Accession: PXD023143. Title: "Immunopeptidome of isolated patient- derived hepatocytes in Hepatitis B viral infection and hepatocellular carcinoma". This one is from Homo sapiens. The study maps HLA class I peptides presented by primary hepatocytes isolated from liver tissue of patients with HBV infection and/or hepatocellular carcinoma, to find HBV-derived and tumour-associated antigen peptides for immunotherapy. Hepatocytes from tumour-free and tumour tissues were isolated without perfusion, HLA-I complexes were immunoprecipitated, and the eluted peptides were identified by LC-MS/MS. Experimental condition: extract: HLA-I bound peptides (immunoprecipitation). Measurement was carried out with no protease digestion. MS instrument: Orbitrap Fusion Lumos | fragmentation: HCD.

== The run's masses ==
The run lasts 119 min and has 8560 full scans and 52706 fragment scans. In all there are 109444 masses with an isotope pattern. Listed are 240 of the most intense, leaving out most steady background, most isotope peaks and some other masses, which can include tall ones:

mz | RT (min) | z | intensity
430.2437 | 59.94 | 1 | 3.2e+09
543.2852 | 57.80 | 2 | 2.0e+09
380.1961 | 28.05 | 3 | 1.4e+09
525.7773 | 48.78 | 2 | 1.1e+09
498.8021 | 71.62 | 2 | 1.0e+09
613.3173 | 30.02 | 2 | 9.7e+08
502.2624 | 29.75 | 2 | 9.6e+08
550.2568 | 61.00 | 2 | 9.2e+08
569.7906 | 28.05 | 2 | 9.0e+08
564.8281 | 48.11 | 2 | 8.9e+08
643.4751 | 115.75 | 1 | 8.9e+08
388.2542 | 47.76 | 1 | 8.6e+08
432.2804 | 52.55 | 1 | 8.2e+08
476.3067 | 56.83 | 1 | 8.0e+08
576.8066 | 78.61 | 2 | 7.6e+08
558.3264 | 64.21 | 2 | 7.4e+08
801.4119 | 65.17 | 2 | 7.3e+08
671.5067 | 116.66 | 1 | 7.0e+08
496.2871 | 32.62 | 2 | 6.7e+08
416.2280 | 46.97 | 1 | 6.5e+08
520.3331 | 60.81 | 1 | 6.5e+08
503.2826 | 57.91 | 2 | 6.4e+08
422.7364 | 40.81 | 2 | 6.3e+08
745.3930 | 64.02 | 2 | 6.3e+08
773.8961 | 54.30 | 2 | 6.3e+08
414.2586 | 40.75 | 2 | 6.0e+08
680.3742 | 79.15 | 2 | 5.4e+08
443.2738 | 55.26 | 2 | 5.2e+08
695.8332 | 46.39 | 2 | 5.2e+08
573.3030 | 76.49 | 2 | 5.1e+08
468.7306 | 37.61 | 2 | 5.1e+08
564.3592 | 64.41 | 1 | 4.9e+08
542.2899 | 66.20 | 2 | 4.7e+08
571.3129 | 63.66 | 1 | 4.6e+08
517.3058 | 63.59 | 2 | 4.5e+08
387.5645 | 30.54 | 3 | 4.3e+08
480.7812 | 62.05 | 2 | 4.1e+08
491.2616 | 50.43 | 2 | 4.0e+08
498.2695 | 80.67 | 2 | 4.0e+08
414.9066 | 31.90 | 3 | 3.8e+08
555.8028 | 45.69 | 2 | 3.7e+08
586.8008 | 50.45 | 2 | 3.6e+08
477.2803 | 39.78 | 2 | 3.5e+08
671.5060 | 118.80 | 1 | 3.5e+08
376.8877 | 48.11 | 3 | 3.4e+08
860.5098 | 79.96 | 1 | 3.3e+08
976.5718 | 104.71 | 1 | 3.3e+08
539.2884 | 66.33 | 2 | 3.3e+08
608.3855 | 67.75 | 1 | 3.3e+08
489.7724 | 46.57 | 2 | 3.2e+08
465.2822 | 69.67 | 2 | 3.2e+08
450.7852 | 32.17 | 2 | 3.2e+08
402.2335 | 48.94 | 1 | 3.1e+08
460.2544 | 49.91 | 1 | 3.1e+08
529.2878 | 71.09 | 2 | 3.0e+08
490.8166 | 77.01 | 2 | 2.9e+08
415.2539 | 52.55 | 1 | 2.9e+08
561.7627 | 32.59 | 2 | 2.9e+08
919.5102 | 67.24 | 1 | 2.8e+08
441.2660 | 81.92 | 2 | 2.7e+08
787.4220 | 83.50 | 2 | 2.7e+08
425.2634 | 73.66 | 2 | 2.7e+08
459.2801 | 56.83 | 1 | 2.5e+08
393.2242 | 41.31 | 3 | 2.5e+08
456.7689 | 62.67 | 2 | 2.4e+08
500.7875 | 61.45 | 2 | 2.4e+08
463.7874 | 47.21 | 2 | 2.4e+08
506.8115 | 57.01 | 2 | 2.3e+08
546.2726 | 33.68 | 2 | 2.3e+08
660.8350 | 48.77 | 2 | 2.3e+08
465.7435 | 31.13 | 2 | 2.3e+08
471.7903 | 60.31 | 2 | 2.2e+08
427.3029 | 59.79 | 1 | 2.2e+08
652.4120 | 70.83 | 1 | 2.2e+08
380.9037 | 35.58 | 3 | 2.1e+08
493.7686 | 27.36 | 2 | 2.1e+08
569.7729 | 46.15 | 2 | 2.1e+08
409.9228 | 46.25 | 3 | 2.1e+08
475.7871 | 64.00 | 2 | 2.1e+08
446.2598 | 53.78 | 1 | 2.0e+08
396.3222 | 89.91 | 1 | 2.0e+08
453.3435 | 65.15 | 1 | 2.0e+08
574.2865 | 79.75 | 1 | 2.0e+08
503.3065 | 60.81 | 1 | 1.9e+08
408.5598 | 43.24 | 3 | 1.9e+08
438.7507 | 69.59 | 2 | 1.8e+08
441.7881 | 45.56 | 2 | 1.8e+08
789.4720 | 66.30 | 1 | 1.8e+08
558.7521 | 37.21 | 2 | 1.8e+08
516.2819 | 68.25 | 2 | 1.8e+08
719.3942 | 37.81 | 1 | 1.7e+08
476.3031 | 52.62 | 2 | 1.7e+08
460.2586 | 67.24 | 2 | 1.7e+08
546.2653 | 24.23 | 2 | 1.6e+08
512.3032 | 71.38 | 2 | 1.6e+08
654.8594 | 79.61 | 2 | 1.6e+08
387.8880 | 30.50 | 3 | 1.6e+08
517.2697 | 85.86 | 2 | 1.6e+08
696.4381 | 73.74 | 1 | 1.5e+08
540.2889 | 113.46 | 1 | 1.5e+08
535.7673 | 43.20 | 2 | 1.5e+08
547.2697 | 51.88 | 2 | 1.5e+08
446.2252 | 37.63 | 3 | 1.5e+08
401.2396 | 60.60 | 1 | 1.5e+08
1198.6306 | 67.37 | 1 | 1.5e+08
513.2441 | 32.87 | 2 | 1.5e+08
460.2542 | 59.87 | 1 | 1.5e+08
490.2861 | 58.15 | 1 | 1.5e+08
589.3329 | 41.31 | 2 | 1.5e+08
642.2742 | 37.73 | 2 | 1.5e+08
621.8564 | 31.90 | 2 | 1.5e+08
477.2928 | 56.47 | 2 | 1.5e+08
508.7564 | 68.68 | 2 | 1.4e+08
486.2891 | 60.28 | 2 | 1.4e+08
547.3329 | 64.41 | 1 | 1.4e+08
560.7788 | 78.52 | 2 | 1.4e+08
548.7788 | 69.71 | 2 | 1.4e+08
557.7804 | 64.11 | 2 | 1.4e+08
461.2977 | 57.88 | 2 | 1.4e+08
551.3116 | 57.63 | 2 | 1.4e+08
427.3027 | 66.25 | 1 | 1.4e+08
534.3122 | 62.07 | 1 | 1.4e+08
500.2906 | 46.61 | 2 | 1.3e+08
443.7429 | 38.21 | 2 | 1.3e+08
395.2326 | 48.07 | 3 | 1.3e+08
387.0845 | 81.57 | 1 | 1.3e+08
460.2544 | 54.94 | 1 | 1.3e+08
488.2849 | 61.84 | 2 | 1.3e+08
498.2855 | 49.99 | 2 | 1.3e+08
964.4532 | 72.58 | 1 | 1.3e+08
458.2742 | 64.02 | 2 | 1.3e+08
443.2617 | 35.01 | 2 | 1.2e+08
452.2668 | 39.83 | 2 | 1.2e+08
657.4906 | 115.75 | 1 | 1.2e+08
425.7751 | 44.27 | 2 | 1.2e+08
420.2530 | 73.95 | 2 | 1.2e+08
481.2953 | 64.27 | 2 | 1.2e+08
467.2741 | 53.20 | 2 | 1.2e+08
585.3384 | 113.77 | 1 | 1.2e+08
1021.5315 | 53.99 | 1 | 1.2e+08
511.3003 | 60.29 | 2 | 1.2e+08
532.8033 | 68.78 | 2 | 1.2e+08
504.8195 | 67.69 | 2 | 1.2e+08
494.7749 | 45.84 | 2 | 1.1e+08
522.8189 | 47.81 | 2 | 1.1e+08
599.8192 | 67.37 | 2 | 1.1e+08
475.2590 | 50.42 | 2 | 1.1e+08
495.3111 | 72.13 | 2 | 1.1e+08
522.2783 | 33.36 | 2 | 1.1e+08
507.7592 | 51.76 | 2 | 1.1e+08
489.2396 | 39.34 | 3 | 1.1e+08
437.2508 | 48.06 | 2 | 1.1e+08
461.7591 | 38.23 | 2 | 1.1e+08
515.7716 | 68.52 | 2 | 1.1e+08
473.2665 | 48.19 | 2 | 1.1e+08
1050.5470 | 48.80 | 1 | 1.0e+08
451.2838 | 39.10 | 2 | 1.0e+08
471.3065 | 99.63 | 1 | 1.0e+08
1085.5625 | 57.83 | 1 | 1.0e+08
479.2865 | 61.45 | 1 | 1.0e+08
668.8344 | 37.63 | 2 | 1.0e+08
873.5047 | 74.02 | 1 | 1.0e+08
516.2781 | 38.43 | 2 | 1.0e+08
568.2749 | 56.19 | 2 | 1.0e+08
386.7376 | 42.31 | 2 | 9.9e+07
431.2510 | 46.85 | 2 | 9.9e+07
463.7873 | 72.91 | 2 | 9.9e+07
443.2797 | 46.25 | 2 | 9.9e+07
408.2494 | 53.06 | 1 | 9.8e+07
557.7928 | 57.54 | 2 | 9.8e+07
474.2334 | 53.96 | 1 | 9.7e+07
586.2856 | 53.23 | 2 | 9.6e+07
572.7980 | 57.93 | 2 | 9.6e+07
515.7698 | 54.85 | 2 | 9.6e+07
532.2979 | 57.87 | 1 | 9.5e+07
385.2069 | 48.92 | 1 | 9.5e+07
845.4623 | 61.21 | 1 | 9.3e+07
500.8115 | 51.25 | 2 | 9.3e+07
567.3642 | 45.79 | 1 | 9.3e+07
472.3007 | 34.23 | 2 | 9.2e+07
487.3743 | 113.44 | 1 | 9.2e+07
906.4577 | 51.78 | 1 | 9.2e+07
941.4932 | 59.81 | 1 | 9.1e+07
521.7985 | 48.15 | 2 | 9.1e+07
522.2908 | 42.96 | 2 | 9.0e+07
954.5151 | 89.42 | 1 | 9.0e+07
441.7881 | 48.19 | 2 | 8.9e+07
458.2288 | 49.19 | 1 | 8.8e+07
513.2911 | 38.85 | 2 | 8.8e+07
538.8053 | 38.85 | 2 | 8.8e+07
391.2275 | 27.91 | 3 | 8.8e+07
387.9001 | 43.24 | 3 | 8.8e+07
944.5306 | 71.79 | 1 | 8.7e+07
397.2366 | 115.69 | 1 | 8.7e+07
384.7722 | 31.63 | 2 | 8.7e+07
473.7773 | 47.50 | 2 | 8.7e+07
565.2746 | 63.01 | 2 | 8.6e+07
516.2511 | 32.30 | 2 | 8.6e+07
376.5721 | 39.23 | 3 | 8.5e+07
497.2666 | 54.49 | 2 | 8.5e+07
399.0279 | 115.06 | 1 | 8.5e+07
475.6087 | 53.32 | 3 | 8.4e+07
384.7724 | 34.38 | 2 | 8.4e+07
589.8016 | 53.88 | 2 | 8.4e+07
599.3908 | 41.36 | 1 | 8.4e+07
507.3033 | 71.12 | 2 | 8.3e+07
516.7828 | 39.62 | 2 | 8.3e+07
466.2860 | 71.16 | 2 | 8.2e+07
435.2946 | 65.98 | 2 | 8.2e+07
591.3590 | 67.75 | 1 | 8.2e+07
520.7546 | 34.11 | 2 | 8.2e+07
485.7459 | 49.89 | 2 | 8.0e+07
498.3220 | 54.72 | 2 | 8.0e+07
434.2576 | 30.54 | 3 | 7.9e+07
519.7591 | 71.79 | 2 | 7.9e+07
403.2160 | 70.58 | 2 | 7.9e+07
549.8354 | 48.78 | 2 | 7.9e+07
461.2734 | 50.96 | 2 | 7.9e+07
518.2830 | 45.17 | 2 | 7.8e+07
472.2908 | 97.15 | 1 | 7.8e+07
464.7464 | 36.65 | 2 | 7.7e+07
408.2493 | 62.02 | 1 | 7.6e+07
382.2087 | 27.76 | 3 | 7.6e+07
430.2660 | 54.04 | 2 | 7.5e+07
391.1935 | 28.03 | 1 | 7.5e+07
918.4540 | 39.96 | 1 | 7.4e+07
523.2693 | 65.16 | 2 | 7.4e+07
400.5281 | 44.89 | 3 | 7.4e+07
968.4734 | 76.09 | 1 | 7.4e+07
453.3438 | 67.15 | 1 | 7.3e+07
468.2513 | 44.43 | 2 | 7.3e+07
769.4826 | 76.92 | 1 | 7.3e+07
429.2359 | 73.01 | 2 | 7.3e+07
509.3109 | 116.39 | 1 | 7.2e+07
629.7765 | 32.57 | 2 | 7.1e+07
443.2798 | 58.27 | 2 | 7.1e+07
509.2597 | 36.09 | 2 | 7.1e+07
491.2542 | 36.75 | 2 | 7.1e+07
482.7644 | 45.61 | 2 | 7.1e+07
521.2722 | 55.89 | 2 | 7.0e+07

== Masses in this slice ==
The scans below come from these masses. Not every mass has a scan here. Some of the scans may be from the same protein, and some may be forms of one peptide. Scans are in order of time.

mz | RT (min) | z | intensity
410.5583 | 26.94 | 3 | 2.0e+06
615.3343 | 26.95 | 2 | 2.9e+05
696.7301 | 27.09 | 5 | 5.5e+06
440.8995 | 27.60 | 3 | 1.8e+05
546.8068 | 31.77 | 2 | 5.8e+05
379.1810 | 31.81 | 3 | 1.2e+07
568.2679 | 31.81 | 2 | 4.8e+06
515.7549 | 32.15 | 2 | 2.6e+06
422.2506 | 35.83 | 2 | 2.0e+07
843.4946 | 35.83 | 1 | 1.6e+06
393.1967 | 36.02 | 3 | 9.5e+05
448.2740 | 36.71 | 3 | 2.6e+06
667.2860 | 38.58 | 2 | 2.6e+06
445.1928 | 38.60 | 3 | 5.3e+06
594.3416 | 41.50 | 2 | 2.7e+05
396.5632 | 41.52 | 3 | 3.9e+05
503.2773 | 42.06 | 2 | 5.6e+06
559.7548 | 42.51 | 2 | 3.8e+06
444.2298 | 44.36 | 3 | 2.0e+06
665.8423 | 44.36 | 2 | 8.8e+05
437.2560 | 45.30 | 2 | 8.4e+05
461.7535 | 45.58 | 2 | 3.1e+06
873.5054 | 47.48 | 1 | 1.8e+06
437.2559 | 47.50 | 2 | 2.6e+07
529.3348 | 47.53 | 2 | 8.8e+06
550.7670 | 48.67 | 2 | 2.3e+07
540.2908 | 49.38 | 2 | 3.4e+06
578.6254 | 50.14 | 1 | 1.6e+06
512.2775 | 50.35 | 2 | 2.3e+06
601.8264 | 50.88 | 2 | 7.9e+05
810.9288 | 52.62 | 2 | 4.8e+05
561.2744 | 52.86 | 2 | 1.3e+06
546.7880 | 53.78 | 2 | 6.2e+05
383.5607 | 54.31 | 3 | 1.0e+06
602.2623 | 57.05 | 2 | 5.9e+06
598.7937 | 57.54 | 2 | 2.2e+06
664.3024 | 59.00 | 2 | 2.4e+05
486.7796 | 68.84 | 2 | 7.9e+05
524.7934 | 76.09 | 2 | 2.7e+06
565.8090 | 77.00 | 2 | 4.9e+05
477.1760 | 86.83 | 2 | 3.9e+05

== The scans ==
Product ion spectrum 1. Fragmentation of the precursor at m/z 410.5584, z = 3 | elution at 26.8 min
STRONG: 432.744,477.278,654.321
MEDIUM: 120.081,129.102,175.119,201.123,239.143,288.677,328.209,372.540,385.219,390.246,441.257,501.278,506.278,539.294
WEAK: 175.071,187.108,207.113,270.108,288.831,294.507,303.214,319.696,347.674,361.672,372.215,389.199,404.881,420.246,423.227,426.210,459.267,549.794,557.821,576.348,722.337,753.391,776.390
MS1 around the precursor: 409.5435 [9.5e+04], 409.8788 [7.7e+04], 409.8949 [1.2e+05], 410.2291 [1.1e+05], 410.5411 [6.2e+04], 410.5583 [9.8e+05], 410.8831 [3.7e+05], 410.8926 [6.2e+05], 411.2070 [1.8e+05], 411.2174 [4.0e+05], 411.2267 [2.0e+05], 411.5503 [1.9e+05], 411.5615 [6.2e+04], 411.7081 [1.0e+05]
Leading candidate: DLRPGDVSSKR, probability 99%
What each peak is: internal SS (175.07); y1 (175.12); internal VS (187.11); a2 (201.12); y4^2 (239.14); internal PGD (270.11); y5^2 (288.68); y2 (303.21); y10^3 (372.22); b3 (385.22); y3 (390.25); parent-17^3 (404.88); y8^2 (423.23); internal RPGD (426.21); y4-18 (459.27); y4 (477.28); y9^2 (501.28); b5 (539.29); y10^2 (557.82); y5 (576.35); b6 (654.32); b7 (753.39)

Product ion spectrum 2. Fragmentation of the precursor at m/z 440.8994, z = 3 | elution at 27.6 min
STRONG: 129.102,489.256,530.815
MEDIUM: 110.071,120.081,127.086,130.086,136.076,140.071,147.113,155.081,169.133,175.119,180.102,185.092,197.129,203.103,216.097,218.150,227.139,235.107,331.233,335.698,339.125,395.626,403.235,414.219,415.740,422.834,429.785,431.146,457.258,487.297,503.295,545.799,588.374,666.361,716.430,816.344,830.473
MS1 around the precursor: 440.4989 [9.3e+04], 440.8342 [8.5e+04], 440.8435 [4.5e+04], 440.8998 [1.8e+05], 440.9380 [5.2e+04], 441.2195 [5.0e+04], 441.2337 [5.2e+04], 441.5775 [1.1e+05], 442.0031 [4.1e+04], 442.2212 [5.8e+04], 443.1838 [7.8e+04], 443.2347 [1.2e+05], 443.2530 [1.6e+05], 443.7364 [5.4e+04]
Leading candidate: ETIM[+15.9949]NQEKLAK, probability 99%
What each peak is: y1-18 (129.10); y1-17 (130.09); y1 (147.11); a2 (203.10); y2 (218.15); y3 (331.23); y7^2 (415.74); y8-64^2 (457.26); y8^2 (489.26); y9^2 (545.80); y5 (588.37); y6 (716.43); y7 (830.47)

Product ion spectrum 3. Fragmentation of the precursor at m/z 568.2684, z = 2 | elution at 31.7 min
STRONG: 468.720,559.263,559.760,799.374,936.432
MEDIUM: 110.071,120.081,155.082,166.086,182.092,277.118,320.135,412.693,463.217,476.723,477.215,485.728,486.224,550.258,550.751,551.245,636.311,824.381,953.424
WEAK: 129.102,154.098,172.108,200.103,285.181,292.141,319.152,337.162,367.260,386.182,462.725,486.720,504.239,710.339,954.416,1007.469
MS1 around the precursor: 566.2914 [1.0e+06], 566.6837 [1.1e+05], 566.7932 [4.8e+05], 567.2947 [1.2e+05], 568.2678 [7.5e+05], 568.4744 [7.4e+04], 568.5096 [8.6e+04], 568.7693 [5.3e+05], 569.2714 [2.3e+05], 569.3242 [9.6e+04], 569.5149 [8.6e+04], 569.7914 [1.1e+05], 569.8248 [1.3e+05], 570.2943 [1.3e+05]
Leading candidate: QAHYRANEF, probability 99%
What each peak is: H immonium (110.07); F immonium (120.08); y1 (166.09); a2 (172.11); b2-18 (182.09); b2 (200.10); y2-18 (277.12); b3-18 (319.15); b3-17 (320.14); b3 (337.16); b7-17^2 (412.69); y7^2 (468.72); b8-18^2 (476.72); b8-17^2 (477.22); b8^2 (485.73); y8^2 (504.24); parent-18^2 (559.26); parent-17^2 (559.76); y5 (636.31); b6-17 (710.34); y6 (799.37); b7-17 (824.38); y7 (936.43); b8-17 (953.42); y8 (1007.47)

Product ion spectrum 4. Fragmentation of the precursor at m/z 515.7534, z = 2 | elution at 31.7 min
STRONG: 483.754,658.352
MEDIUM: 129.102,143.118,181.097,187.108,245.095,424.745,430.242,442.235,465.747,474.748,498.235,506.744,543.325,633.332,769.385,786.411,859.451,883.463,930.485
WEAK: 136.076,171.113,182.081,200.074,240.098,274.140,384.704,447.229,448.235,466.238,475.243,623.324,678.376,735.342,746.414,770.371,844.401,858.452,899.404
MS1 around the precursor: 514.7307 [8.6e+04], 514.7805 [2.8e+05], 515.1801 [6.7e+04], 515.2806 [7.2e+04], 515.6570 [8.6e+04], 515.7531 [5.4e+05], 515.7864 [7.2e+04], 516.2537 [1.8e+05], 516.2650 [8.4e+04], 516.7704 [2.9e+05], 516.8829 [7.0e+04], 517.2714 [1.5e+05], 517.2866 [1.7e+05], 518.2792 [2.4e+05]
Leading candidate: M[+15.9949]PQDLRSPA, probability 99%
What each peak is: b2-64 (181.10); y2 (187.11); b2 (245.10); y3 (274.14); y7-18^2 (384.70); y4 (430.24); y8^2 (442.24); parent-64^2 (483.75); parent-18^2 (506.74); y5 (543.33); y6 (658.35); y7-17 (769.39); y7 (786.41); b7 (844.40); y8 (883.46)

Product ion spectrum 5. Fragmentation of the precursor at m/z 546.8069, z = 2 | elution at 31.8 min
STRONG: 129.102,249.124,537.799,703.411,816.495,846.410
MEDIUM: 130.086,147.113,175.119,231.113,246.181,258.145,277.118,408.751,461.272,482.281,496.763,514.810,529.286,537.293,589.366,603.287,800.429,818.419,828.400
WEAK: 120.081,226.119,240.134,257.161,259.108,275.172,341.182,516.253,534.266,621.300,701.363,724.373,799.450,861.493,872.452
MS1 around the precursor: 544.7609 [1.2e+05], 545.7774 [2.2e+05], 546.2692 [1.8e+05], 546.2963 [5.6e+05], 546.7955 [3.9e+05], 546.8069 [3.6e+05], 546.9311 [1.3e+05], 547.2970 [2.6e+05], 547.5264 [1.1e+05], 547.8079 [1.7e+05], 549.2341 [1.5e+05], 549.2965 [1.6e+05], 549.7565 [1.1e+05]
Leading candidate: EFLNKSVQK, probability 99%
What each peak is: F immonium (120.08); y1-18 (129.10); y1-17 (130.09); y1 (147.11); a2 (249.12); y2-18 (257.16); y2-17 (258.15); b2-18 (259.11); y2 (275.17); b2 (277.12); y7^2 (408.75); y4 (461.27); y8^2 (482.28); parent-18^2 (537.80); y5 (589.37); b6-18 (701.36); y6 (703.41); b7-18 (800.43); y7 (816.50)
Looks chimeric with: ETFRSPQKV [z=2] - y2 (246.18); b4 (534.27); b5 (621.30); b7 (846.41); y7 (861.49)

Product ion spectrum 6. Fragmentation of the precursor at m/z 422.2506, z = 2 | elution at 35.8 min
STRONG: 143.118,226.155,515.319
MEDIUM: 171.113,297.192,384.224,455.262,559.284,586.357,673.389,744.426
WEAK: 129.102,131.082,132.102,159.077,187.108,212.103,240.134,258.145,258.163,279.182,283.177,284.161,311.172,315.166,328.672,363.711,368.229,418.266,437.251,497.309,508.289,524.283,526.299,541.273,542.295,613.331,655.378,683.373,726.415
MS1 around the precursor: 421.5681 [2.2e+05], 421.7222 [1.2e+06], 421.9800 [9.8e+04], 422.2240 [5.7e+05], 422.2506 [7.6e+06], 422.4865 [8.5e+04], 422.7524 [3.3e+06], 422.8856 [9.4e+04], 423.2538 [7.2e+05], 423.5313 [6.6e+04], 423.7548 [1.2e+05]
Leading candidate: VASAPKASL, probability 99%
What each peak is: internal AS-28 (131.08); y1 (132.10); a2 (143.12); internal AS (159.08); b2 (171.11); internal PK (226.16); b3-18 (240.13); b3 (258.15); y5^2 (258.16); internal APK (297.19); b4-18 (311.17); y8-18^2 (363.71); internal APKA (368.23); internal SAPK (384.22); y4 (418.27); y5-18 (497.31); y5 (515.32); y6 (586.36); y7-18 (655.38); y7 (673.39); y8-18 (726.42); y8 (744.43)

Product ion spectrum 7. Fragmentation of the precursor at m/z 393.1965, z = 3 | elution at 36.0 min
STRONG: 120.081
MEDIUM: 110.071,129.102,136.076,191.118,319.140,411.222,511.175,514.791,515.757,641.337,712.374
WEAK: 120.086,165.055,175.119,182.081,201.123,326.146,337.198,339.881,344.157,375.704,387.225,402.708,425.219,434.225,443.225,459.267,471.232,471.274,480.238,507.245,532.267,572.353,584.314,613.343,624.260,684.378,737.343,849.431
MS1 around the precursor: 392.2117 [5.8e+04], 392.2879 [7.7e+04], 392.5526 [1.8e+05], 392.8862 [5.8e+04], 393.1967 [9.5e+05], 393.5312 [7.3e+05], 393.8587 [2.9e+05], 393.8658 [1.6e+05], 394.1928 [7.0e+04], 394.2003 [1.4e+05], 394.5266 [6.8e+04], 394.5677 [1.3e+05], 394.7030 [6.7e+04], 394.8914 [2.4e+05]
Leading candidate: FANERLQHY, probability 70% / ANERLQHYF, probability 25%
More than one peptide fits the precursor and some of the fragments.
What each peak is for the first candidate: H immonium (110.07); F immonium (120.08); Y immonium (136.08); y1 (182.08); a2 (191.12); y2 (319.14); y7-18^2 (471.23); y7^2 (480.24); y8-17^2 (507.25); y8^2 (515.76)

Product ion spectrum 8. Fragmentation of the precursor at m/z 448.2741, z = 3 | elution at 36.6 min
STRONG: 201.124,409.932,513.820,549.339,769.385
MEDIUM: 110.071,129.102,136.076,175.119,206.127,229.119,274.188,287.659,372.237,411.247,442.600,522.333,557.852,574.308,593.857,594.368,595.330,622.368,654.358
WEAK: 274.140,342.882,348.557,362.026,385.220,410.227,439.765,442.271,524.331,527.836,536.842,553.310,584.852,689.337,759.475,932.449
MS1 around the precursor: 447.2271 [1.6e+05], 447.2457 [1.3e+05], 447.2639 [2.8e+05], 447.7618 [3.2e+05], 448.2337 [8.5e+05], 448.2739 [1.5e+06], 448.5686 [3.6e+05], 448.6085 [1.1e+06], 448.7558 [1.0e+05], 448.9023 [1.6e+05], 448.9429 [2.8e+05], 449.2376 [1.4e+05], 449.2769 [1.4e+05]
Leading candidate: DLAPRAKIFRR, probability 90%
What each peak is: y1 (175.12); a2 (201.12); b2 (229.12); y8^3 (348.56); y9^3 (372.24); y10^3 (409.93); parent-18^3 (442.27); parent-17^3 (442.60); y8-17^2 (513.82); y8^2 (522.33); y9-17^2 (549.34); b5 (553.31); y9^2 (557.85); b10^2 (584.85)
Looks chimeric with: DLRPATDYHVR [z=3] - y2 (274.19); b3 (385.22); y3 (411.25); y4 (574.31); b6 (654.36); y5 (689.34); b7 (769.39); b8 (932.45)

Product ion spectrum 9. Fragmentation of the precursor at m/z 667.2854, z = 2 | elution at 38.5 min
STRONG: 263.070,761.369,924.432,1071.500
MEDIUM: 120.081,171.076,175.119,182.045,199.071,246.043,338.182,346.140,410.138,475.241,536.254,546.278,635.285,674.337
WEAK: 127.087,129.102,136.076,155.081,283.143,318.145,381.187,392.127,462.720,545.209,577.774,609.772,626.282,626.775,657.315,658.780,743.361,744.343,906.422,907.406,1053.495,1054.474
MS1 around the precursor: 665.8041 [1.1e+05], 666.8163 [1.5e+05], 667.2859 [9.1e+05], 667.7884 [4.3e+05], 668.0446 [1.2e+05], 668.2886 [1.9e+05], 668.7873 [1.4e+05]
Leading candidate: DM[+15.9949]FYSQAHYR, probability 99%
What each peak is: F immonium (120.08); Y immonium (136.08); y1 (175.12); b2-64 (199.07); b2 (263.07); y2 (338.18); b3-64 (346.14); y6^2 (381.19); b3-18 (392.13); b3 (410.14); y7^2 (462.72); y3 (475.24); y8^2 (536.25); internal M[+15.9949]FYS (545.21); y4 (546.28); y9-64^2 (577.77); y9^2 (609.77); parent-64^2 (635.29); y5-17 (657.32); y5 (674.34); y6-18 (743.36); y6-17 (744.34); y6 (761.37); y7-18 (906.42); y7-17 (907.41); y7 (924.43); y8-18 (1053.50); y8-17 (1054.47); y8 (1071.50)

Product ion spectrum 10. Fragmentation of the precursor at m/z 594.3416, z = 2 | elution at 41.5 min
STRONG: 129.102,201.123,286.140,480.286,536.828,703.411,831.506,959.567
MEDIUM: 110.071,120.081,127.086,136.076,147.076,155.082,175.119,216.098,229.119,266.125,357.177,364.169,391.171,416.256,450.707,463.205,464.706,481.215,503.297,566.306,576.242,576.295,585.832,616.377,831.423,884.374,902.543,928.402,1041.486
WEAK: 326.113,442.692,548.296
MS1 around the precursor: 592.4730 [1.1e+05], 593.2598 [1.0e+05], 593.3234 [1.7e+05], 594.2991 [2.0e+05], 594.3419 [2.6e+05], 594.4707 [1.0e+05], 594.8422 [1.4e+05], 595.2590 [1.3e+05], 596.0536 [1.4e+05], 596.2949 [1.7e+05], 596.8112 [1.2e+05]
Leading candidate: DIGAKSLTQVR, probability 99%
What each peak is: y1 (175.12); a2 (201.12); b2 (229.12); b3 (286.14); b4 (357.18); y7^2 (416.26); y9^2 (480.29); y4 (503.30); y10^2 (536.83); parent-17^2 (585.83); y5 (616.38); y6 (703.41); y7 (831.51); y8 (902.54); y9 (959.57)

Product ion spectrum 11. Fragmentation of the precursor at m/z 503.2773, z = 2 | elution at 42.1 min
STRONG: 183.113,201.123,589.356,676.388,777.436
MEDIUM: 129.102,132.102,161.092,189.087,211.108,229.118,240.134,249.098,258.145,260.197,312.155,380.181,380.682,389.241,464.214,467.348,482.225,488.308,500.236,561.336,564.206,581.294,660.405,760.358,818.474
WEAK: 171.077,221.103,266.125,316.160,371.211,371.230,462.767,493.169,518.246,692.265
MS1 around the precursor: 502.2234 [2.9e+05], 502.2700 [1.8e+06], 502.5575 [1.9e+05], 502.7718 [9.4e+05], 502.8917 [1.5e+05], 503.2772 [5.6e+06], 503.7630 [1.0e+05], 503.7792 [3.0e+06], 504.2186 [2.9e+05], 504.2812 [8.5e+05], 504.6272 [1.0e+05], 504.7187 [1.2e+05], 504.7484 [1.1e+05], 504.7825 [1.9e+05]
Leading candidate: EVTSTVEKI, probability 99%
What each peak is: y1 (132.10); internal TS-28 (161.09); internal TS-18 (171.08); internal TS (189.09); a2 (201.12); b2-18 (211.11); b2 (229.12); internal EK-18 (240.13); internal EK (258.15); y2 (260.20); b3-18 (312.16); y3-18 (371.23); y3 (389.24); y4 (488.31); b5-18 (500.24); b5 (518.25); y5 (589.36); y6 (676.39); y7 (777.44)

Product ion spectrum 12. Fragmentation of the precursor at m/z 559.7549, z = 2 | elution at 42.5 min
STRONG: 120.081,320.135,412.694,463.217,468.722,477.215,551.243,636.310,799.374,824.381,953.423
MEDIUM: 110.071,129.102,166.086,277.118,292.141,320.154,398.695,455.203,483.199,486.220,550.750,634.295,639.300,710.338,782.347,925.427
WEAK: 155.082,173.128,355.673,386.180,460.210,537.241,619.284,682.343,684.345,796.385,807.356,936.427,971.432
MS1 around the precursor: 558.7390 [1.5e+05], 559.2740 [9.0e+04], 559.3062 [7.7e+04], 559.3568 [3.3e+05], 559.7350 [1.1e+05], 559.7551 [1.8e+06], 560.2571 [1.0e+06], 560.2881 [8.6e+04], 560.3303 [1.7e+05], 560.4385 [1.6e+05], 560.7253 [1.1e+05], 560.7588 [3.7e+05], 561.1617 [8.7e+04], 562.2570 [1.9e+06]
Relative to scan 3, this peptide measures about 17.03 Da lighter. Shared peaks include scan 3's y1, y5, y6, y7 and y7^2. Moved by the same mass, divided by the ion's charge: that scan's b3 to 320.14, b8^2 to 477.22.
Leading candidate: [-17.0265]-QAHYRANEF, probability 99%
What each peak is: H immonium (110.07); F immonium (120.08); a2 (155.08); y1 (166.09); y2-18 (277.12); a3 (292.14); b3 (320.14); b5^2 (320.15); b6^2 (355.67); b7^2 (412.69); a4 (455.20); y7-17^2 (460.21); y7^2 (468.72); b8^2 (477.22); b4 (483.20); parent-18^2 (550.75); parent-17^2 (551.24); y5-17 (619.28); y5 (636.31); b5 (639.30); a6 (682.34); b6 (710.34); y6-17 (782.35); a7 (796.39); y6 (799.37); b7-17 (807.36); b7 (824.38); a8 (925.43); y7 (936.43); b8 (953.42)

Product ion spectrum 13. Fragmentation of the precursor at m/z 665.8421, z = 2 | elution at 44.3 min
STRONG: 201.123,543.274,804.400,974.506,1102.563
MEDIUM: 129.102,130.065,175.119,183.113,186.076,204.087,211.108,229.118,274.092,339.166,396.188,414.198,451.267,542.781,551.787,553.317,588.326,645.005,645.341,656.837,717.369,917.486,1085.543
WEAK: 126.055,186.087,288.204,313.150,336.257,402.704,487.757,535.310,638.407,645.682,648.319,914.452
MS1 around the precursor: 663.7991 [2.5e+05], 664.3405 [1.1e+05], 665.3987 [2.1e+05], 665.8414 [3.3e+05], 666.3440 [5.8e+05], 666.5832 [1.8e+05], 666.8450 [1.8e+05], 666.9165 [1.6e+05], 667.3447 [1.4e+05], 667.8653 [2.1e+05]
Leading candidate: EVQGISEHYLR, probability 99%
What each peak is: y1 (175.12); internal QG (186.09); a2 (201.12); b2-18 (211.11); b2 (229.12); y2 (288.20); b3-18 (339.17); b4-18 (396.19); y6^2 (402.70); b4 (414.20); y3 (451.27); y8^2 (487.76); y9-18^2 (542.78); y9-17^2 (543.27); y9^2 (551.79); y4 (588.33); parent-18^2 (656.84); y5 (717.37); y6 (804.40); y7 (917.49); y8 (974.51); y9-17 (1085.54); y9 (1102.56)

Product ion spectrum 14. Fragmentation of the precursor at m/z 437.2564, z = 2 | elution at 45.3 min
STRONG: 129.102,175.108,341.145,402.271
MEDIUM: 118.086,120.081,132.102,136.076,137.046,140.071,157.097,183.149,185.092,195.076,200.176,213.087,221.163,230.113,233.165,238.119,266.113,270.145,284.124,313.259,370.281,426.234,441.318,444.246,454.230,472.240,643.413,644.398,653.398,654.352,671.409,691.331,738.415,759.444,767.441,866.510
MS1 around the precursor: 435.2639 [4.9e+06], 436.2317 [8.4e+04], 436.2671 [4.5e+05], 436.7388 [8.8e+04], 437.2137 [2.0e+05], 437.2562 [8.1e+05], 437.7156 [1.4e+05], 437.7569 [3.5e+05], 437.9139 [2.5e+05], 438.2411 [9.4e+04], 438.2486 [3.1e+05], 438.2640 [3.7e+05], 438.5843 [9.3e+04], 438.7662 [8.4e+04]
Leading candidate: ETAGLKVGV, probability 99%
What each peak is: y1 (118.09); y2-18 (157.10); y2 (175.11); b2-18 (213.09); internal TAG (230.11); b3-18 (284.12); b4-18 (341.15); y4 (402.27); a5 (444.25); b5-18 (454.23); b5 (472.24); y7 (643.41); b8-18 (738.42)

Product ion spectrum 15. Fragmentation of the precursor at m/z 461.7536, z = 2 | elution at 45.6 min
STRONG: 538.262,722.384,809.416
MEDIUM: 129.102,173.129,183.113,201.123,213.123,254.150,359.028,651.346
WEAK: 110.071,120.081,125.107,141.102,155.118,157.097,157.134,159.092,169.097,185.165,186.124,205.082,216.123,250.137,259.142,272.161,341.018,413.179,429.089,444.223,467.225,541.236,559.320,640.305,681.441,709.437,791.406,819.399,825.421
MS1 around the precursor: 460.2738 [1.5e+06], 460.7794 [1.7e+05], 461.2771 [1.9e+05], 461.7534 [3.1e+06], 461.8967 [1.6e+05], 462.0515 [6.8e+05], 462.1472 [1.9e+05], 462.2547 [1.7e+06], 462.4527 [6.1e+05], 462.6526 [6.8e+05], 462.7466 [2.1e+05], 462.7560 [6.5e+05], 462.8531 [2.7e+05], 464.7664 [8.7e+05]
Leading candidate: LSALAREY, probability 99%
What each peak is: a2 (173.13); b2-18 (183.11); b2 (201.12); b3-18 (254.15); b3 (272.16); y3 (467.23); y4 (538.26); y5 (651.35); y6 (722.38); y7-18 (791.41); y7 (809.42)

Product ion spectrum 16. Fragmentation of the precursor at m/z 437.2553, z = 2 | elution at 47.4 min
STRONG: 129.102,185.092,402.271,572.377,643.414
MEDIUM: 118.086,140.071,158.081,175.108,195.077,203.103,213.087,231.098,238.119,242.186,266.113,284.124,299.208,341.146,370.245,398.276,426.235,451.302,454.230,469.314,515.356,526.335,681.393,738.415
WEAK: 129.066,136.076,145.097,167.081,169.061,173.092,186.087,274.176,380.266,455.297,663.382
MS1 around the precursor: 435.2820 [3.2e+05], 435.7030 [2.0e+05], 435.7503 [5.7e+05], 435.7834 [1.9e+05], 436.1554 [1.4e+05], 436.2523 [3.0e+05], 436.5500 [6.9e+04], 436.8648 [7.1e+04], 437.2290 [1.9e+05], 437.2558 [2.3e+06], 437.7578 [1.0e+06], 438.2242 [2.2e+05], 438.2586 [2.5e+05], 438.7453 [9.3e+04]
The same precursor as scan 14, but 2 min later. The peaks in common include scan 14's y1, y2, y4 and y7.
Leading candidate: ETAGLKVGV, probability 99%
What each peak is: y1 (118.09); internal AG (129.07); internal TA-28 (145.10); internal TA (173.09); y2 (175.11); a2 (203.10); b2-18 (213.09); b2 (231.10); internal LK (242.19); y3 (274.18); b3-18 (284.12); internal GLK (299.21); b4-18 (341.15); internal AGLK (370.25); internal GLKV (398.28); y4 (402.27); b5-18 (454.23); y5 (515.36); y6 (572.38); y7 (643.41); b7-18 (681.39); b8-18 (738.42)

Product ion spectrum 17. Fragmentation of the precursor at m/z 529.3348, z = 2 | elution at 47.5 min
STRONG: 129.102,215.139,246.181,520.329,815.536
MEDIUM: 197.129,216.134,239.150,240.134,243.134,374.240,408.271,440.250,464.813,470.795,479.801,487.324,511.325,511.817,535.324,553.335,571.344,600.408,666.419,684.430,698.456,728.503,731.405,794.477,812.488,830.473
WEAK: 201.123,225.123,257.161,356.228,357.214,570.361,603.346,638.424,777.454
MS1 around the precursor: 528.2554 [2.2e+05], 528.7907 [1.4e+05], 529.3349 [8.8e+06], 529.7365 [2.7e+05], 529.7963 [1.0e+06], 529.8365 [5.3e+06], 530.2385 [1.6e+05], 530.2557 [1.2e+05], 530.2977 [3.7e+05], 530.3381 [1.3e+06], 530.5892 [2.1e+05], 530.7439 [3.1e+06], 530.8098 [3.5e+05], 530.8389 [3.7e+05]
Leading candidate: ELSKIIQKV, probability 99%
What each peak is: internal LS (201.12); a2 (215.14); internal SK (216.13); b2-18 (225.12); b2 (243.13); y2 (246.18); internal QK (257.16); y3-18 (356.23); y3-17 (357.21); y3 (374.24); y7^2 (408.27); b4-18 (440.25); y8^2 (464.81); b8^2 (470.80); y4 (487.32); parent-18^2 (520.33); b5-18 (553.34); b5 (571.34); y5 (600.41); b6-18 (666.42); b6 (684.43); y6 (728.50); b7-18 (794.48); b7 (812.49); y7 (815.54)

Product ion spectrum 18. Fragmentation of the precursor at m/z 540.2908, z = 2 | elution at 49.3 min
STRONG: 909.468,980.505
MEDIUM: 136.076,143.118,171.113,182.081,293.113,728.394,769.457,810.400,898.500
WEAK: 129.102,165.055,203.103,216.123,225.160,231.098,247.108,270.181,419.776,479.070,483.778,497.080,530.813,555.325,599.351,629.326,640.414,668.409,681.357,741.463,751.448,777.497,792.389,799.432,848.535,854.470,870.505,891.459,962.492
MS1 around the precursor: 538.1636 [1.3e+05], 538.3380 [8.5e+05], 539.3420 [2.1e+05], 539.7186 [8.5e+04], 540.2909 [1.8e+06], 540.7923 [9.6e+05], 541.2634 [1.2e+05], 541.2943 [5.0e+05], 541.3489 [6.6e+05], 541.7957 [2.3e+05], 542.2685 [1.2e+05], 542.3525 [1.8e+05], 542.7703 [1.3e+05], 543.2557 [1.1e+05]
Leading candidate: VAVERITEY, probability 99%
What each peak is: Y immonium (136.08); a2 (143.12); b2 (171.11); y1 (182.08); internal TE-28 (203.10); internal TE (231.10); b3 (270.18); y2-18 (293.11); b5 (555.33); a6 (640.41); b6 (668.41); y5 (681.36); a7 (741.46); b7-18 (751.45); b7 (769.46); y6-18 (792.39); y6 (810.40); a8 (870.51); y7-18 (891.46); b8 (898.50); y7 (909.47); y8-18 (962.49); y8 (980.51)

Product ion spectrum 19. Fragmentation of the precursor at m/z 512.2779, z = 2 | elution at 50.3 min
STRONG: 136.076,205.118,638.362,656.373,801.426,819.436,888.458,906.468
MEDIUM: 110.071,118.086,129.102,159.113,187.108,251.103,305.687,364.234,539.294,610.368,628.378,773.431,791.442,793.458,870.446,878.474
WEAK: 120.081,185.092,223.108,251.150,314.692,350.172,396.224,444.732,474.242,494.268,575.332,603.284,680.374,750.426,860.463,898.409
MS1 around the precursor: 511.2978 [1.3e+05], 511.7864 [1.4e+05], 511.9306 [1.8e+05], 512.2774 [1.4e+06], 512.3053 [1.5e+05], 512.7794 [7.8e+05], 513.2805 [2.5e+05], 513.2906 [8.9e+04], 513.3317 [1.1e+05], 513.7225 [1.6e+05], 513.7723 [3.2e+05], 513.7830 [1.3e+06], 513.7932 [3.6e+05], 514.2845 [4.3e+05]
Leading candidate: ETIRGVYSV, probability 99%
What each peak is: y1 (118.09); Y immonium (136.08); y2-18 (187.11); y2 (205.12); internal YS-28 (223.11); internal YS (251.10); y3-18 (350.17); b8-18^2 (444.73); b5-18 (539.29); a6 (628.38); b6-18 (638.36); b6 (656.37); y6 (680.37); a7 (791.44); y7 (793.46); b7-18 (801.43); b7 (819.44); a8 (878.47); b8-18 (888.46); b8 (906.47)

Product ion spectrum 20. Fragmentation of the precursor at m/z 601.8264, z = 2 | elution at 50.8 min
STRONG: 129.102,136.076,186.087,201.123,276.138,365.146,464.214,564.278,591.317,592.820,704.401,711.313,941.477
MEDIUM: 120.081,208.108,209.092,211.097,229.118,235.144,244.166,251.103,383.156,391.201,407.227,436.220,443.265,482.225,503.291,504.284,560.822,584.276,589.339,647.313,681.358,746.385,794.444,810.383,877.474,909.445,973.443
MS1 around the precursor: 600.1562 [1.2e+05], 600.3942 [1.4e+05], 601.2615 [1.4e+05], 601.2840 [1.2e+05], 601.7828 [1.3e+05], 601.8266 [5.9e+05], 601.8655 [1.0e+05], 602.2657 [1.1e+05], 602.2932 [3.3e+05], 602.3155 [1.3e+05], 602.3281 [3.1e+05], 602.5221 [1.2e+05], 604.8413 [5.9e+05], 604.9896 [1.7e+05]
Leading candidate: QPSSVISIM[+15.9949]KP, probability 99%
What each peak is: b2-18 (208.11); b2-17 (209.09); y2 (244.17); b4-17 (383.16); y3 (391.20); b5-17 (482.23); y4 (504.28); y5 (591.32); parent-18^2 (592.82); b7-18 (681.36); y6 (704.40); b8-18 (794.44); b9-18 (941.48)

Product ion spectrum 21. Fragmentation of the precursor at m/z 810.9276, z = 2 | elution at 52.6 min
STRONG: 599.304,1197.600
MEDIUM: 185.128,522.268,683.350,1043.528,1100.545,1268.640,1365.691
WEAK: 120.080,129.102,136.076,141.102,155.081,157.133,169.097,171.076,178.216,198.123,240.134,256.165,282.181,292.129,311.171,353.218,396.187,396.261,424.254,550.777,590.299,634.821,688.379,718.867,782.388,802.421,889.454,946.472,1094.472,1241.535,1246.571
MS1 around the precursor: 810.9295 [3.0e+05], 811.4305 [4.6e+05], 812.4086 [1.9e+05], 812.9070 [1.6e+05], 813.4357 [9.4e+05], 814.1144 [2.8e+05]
Leading candidate: LAAPAPGPGSGGPGPRVY, probability 99%
What each peak is: Y immonium (136.08); internal AP-28 (141.10); internal PG (155.08); a2 (157.13); internal AP (169.10); b2 (185.13); internal AAP (240.13); b3 (256.17); internal AAPA (311.17); b4 (353.22); internal PGPGS (396.19); a5 (396.26); b5 (424.25); y11^2 (522.27); y12^2 (550.78); y13-18^2 (590.30); y13^2 (599.30); y14^2 (634.82); y15^2 (683.35); y6 (688.38); y16^2 (718.87); y8 (802.42); y9 (889.45); y10 (946.47); y11 (1043.53); y12 (1100.55); y13 (1197.60); y14 (1268.64); y15 (1365.69)

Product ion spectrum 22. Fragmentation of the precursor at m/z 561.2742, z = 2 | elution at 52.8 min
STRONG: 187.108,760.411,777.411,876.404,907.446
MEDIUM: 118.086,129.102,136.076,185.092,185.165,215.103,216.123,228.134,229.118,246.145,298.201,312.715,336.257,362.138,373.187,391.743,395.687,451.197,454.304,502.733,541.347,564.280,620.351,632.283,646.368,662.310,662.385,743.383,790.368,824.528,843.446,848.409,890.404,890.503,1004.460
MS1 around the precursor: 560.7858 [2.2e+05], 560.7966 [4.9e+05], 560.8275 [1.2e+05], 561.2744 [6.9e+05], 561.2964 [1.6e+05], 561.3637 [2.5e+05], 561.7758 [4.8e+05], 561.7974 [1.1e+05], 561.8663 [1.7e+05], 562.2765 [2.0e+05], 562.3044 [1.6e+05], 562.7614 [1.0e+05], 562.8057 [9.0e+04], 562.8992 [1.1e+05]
Leading candidate: DVM[+15.9949]NRPFQV, probability 99%
What each peak is: y1 (118.09); a2 (187.11); b2 (215.10); y2-18 (228.13); y2-17 (229.12); y2 (246.15); b3 (362.14); internal PFQ (373.19); b8^2 (502.73); b5 (632.28); y5 (646.37); y6-17 (743.38); y6 (760.41); y7-64 (843.45); a7 (848.41); b7 (876.40); y7 (907.45); b8 (1004.46)

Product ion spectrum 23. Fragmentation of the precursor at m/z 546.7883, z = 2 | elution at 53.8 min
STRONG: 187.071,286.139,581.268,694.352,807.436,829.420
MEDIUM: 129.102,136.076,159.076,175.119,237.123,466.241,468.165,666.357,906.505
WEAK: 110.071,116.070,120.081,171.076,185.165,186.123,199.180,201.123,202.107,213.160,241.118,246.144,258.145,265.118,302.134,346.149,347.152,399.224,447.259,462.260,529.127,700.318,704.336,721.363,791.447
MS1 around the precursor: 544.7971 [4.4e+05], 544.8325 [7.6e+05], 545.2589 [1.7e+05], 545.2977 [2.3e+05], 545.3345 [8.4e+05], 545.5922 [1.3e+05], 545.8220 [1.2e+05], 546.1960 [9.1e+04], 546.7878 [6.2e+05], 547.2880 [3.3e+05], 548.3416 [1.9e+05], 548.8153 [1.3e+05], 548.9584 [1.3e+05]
Leading candidate: DAVLIDYQR, probability 99%
What each peak is: Y immonium (136.08); a2 (159.08); y1 (175.12); internal VL-28 (185.17); b2 (187.07); internal VL (213.16); a3 (258.15); b3 (286.14); b4 (399.22); y3 (466.24); y4 (581.27); y5 (694.35); y6 (807.44); y7 (906.51)

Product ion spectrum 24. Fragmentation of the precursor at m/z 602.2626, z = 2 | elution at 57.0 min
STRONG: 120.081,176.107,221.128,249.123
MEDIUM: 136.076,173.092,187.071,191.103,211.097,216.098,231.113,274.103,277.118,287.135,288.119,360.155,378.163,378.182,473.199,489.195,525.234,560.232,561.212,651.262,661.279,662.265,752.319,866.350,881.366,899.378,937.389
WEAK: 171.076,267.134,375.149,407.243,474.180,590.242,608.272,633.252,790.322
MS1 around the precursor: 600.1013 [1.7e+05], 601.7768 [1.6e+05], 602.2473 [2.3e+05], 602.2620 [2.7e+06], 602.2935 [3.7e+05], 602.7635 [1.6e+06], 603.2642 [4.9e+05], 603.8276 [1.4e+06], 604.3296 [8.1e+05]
Leading candidate: FTFETSGENTA, probability 90%
What each peak is: F immonium (120.08); y2-18 (173.09); internal GE (187.07); y2 (191.10); internal NT (216.10); a2 (221.13); b2-18 (231.11); b2 (249.12); internal SGE (274.10); internal FE (277.12); y3-18 (287.14); y3-17 (288.12); internal TFE-18 (360.16); internal ETSG (375.15); internal TFE (378.16); b3-18 (378.18); y5-18 (473.20); y5-17 (474.18); b4 (525.23); y6-18 (560.23); y6-17 (561.21); b5-18 (608.27); y7-18 (661.28); y7-17 (662.27); b7-18 (752.32); y8-18 (790.32); b8-18 (881.37); b8 (899.38); y9-18 (937.39)

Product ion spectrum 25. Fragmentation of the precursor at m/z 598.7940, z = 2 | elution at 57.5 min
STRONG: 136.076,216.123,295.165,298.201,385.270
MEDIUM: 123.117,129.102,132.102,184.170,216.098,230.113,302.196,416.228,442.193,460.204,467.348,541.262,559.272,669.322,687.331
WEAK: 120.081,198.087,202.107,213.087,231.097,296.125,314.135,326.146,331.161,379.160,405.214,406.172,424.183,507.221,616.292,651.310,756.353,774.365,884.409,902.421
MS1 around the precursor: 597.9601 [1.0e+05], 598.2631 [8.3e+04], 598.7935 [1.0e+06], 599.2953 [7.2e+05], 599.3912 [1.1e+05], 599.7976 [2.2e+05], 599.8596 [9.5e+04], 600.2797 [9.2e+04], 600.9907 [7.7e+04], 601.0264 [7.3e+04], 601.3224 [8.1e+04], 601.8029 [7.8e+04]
Leading candidate: ETTQVGASQYL, probability 99%
What each peak is: y1 (132.10); Y immonium (136.08); internal SQ-18 (198.09); b2-18 (213.09); internal SQ (216.10); internal TQ (230.11); b2 (231.10); y2 (295.17); b3-18 (314.14); internal TTQ (331.16); internal SQY (379.16); y3-18 (405.21); b4-18 (442.19); b4 (460.20); b5-18 (541.26); b5 (559.27); b6 (616.29); b7-18 (669.32); b7 (687.33); b8-18 (756.35); b8 (774.37); b9-18 (884.41); b9 (902.42)

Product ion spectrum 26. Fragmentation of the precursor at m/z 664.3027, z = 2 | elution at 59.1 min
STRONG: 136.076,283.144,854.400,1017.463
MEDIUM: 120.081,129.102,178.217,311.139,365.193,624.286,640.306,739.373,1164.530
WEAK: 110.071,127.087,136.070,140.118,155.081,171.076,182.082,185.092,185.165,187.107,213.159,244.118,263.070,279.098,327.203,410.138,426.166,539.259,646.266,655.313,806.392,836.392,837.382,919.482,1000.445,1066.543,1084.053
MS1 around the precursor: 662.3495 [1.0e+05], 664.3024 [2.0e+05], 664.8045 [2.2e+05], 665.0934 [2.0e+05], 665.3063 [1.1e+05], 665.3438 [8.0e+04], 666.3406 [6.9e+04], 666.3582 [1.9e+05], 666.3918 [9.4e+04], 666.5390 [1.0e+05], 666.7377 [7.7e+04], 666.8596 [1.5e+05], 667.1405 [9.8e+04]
Leading candidate: YFYDVTRNSY, probability 99%
What each peak is: F immonium (120.08); Y immonium (136.08); y1 (182.08); internal YD (279.10); a2 (283.14); b2 (311.14); internal FYD (426.17); y4 (539.26); y5 (640.31); y6 (739.37); y7-18 (836.39); y7 (854.40); y8-17 (1000.45); y8 (1017.46); y9 (1164.53)

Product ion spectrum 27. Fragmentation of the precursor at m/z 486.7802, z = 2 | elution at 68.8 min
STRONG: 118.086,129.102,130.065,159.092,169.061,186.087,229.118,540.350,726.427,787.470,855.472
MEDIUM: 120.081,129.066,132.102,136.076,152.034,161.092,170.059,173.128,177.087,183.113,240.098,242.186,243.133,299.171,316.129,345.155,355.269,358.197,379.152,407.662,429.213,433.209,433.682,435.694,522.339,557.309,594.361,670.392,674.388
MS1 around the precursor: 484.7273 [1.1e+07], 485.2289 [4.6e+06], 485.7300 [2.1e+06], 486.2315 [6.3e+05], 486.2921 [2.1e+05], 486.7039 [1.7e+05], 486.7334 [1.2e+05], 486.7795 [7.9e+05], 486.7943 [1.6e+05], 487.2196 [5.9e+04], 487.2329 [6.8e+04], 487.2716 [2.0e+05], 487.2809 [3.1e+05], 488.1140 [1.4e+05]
Leading candidate: GQIKIWEV, probability 99%
What each peak is: y1 (118.09); W immonium (159.09); b2-17 (169.06); b2 (186.09); y2-18 (229.12); internal IK (242.19); b3 (299.17); internal WE (316.13); internal IKI (355.27); internal IWE (429.21); y3 (433.21); b5-18 (522.34); b5 (540.35); internal KIWE (557.31); y5 (674.39); b6 (726.43); y6 (787.47); b7 (855.47)

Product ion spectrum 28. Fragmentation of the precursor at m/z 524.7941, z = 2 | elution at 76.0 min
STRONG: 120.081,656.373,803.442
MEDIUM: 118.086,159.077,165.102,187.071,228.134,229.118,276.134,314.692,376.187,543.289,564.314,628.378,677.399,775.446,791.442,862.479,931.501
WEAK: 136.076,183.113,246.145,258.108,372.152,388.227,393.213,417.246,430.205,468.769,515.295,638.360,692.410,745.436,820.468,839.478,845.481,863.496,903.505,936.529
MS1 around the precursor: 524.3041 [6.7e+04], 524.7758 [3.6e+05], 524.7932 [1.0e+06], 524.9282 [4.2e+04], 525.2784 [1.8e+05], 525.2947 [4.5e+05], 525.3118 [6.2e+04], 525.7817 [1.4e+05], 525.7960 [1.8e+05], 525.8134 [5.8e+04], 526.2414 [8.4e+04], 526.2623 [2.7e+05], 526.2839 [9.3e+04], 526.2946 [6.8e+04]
Leading candidate: DASRLIFQV, probability 99%
What each peak is: y1 (118.09); F immonium (120.08); a2 (159.08); b2 (187.07); y2-18 (228.13); y2-17 (229.12); y2 (246.15); internal FQ (276.13); y3-17 (376.19); y3 (393.21); b4 (430.21); a5 (515.30); b5 (543.29); a6 (628.38); b6-18 (638.36); b6 (656.37); a7 (775.45); b7 (803.44); y7-17 (845.48); a8 (903.51); b8 (931.50)

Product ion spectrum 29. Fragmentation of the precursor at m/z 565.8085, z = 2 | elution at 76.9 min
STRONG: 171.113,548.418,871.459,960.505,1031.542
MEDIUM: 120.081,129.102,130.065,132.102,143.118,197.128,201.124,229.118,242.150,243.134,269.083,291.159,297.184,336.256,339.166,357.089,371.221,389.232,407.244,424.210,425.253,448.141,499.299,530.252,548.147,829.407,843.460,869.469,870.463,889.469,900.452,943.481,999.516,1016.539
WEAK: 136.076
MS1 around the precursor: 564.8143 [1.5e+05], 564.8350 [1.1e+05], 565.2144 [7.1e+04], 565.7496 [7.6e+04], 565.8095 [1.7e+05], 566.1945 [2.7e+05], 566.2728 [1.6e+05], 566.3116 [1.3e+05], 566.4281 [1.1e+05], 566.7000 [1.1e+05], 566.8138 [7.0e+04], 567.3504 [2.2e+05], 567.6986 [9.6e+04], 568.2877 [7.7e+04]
Leading candidate: VAATRWWQL, probability 99%
What each peak is: y1 (132.10); a2 (143.12); b2 (171.11); b3 (242.15); y2-17 (243.13); b5 (499.30); a7 (843.46); b7 (871.46); y6 (889.47); y7-17 (943.48); y7 (960.51); b8 (999.52); y8 (1031.54)

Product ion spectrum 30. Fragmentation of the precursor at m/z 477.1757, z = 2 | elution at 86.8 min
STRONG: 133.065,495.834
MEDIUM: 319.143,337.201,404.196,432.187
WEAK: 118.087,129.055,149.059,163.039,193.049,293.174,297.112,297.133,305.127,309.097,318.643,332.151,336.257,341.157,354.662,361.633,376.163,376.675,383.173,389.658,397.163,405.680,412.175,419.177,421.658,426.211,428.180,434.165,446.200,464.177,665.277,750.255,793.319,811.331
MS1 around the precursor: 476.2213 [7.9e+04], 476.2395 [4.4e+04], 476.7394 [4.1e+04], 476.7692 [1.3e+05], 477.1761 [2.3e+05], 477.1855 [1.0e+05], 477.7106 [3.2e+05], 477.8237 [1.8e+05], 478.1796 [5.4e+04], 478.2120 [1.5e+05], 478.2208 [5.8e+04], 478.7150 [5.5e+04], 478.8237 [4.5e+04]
Leading candidate: unidentified

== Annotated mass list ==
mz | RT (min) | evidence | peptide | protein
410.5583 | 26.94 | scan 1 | DLRPGDVSSKR | CALD1
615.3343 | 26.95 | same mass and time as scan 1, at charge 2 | DLRPGDVSSKR | CALD1
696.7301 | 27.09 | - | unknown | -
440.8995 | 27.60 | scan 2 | ETIM[+15.9949]NQEKLAK | BTF3
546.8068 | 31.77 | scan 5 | EFLNKSVQK | CALD1
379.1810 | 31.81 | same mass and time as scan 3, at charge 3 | QAHYRANEF | BAAT
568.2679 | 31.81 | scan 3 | QAHYRANEF | BAAT
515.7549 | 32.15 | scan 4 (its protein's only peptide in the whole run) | M[+15.9949]PQDLRSPA | SGTA (rests on one peptide)
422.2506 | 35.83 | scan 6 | VASAPKASL | BAAT
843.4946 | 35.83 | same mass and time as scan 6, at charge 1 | VASAPKASL | BAAT
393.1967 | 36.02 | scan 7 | FANERLQHY (uncertain) | MYO9A, if the peptide is right
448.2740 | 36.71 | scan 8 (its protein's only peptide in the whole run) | DLAPRAKIFRR | PLBD1 (rests on one peptide)
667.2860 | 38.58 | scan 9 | DM[+15.9949]FYSQAHYR | BAAT
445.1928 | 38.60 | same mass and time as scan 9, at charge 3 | DM[+15.9949]FYSQAHYR | BAAT
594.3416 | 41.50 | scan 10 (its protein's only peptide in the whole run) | DIGAKSLTQVR | IMPDH2 (rests on one peptide)
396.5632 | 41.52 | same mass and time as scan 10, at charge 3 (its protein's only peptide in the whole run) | DIGAKSLTQVR | IMPDH2 (rests on one peptide)
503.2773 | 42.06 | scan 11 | EVTSTVEKI | ACOT12
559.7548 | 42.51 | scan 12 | [-17.0265]-QAHYRANEF | BAAT
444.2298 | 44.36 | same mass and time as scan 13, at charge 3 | EVQGISEHYLR | XRN1
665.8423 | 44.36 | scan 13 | EVQGISEHYLR | XRN1
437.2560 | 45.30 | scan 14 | ETAGLKVGV | CALD1
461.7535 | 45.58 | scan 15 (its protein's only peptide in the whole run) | LSALAREY | SPECC1L (rests on one peptide)
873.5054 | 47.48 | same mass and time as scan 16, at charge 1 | ETAGLKVGV | CALD1
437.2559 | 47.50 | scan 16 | ETAGLKVGV | CALD1
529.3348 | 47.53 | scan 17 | ELSKIIQKV | UBR4
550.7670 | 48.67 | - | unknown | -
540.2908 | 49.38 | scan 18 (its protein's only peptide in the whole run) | VAVERITEY | ABCC2 (rests on one peptide)
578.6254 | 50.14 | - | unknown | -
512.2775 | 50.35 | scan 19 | ETIRGVYSV | MYO9A
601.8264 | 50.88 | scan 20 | QPSSVISIM[+15.9949]KP | UBR4
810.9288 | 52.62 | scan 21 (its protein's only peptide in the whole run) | LAAPAPGPGSGGPGPRVY | PPP1R14B (rests on one peptide)
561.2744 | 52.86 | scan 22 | DVM[+15.9949]NRPFQV | BAAT
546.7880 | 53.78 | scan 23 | DAVLIDYQR | XPO1
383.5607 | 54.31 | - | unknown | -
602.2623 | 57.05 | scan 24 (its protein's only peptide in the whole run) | FTFETSGENTA | SDC1 (rests on one peptide)
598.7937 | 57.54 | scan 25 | ETTQVGASQYL | BAAT
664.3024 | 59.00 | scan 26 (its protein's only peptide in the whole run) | YFYDVTRNSY | HOMER2 (rests on one peptide)
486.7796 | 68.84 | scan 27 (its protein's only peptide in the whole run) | GQIKIWEV | WSB2 (rests on one peptide)
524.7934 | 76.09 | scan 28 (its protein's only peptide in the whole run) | DASRLIFQV | CAMK1 (rests on one peptide)
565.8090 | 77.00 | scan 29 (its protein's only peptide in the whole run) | VAATRWWQL | GALNS (rests on one peptide)
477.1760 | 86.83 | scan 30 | unknown | -

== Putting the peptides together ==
- Scans 1, 5, 14 and 16: 3 peptides of Caldesmon (CALD1, Q05682). These scans cover residues 651-659, 734-742 and 766-776 of its 793 residues.
- Scans 3, 6, 9, 12, 22 and 25: 5 peptides of Bile acid-CoA:amino acid N-acyltransferase (BAAT, Q14032). These scans cover residues 42-55, 95-103, 118-126 and 300-310 of its 418 residues.
- Scans 17 and 20: 2 peptides of E3 ubiquitin-protein ligase UBR4 (UBR4, Q5T4S7). These scans cover residues 2258-2268 and 3813-3821 of its 5183 residues.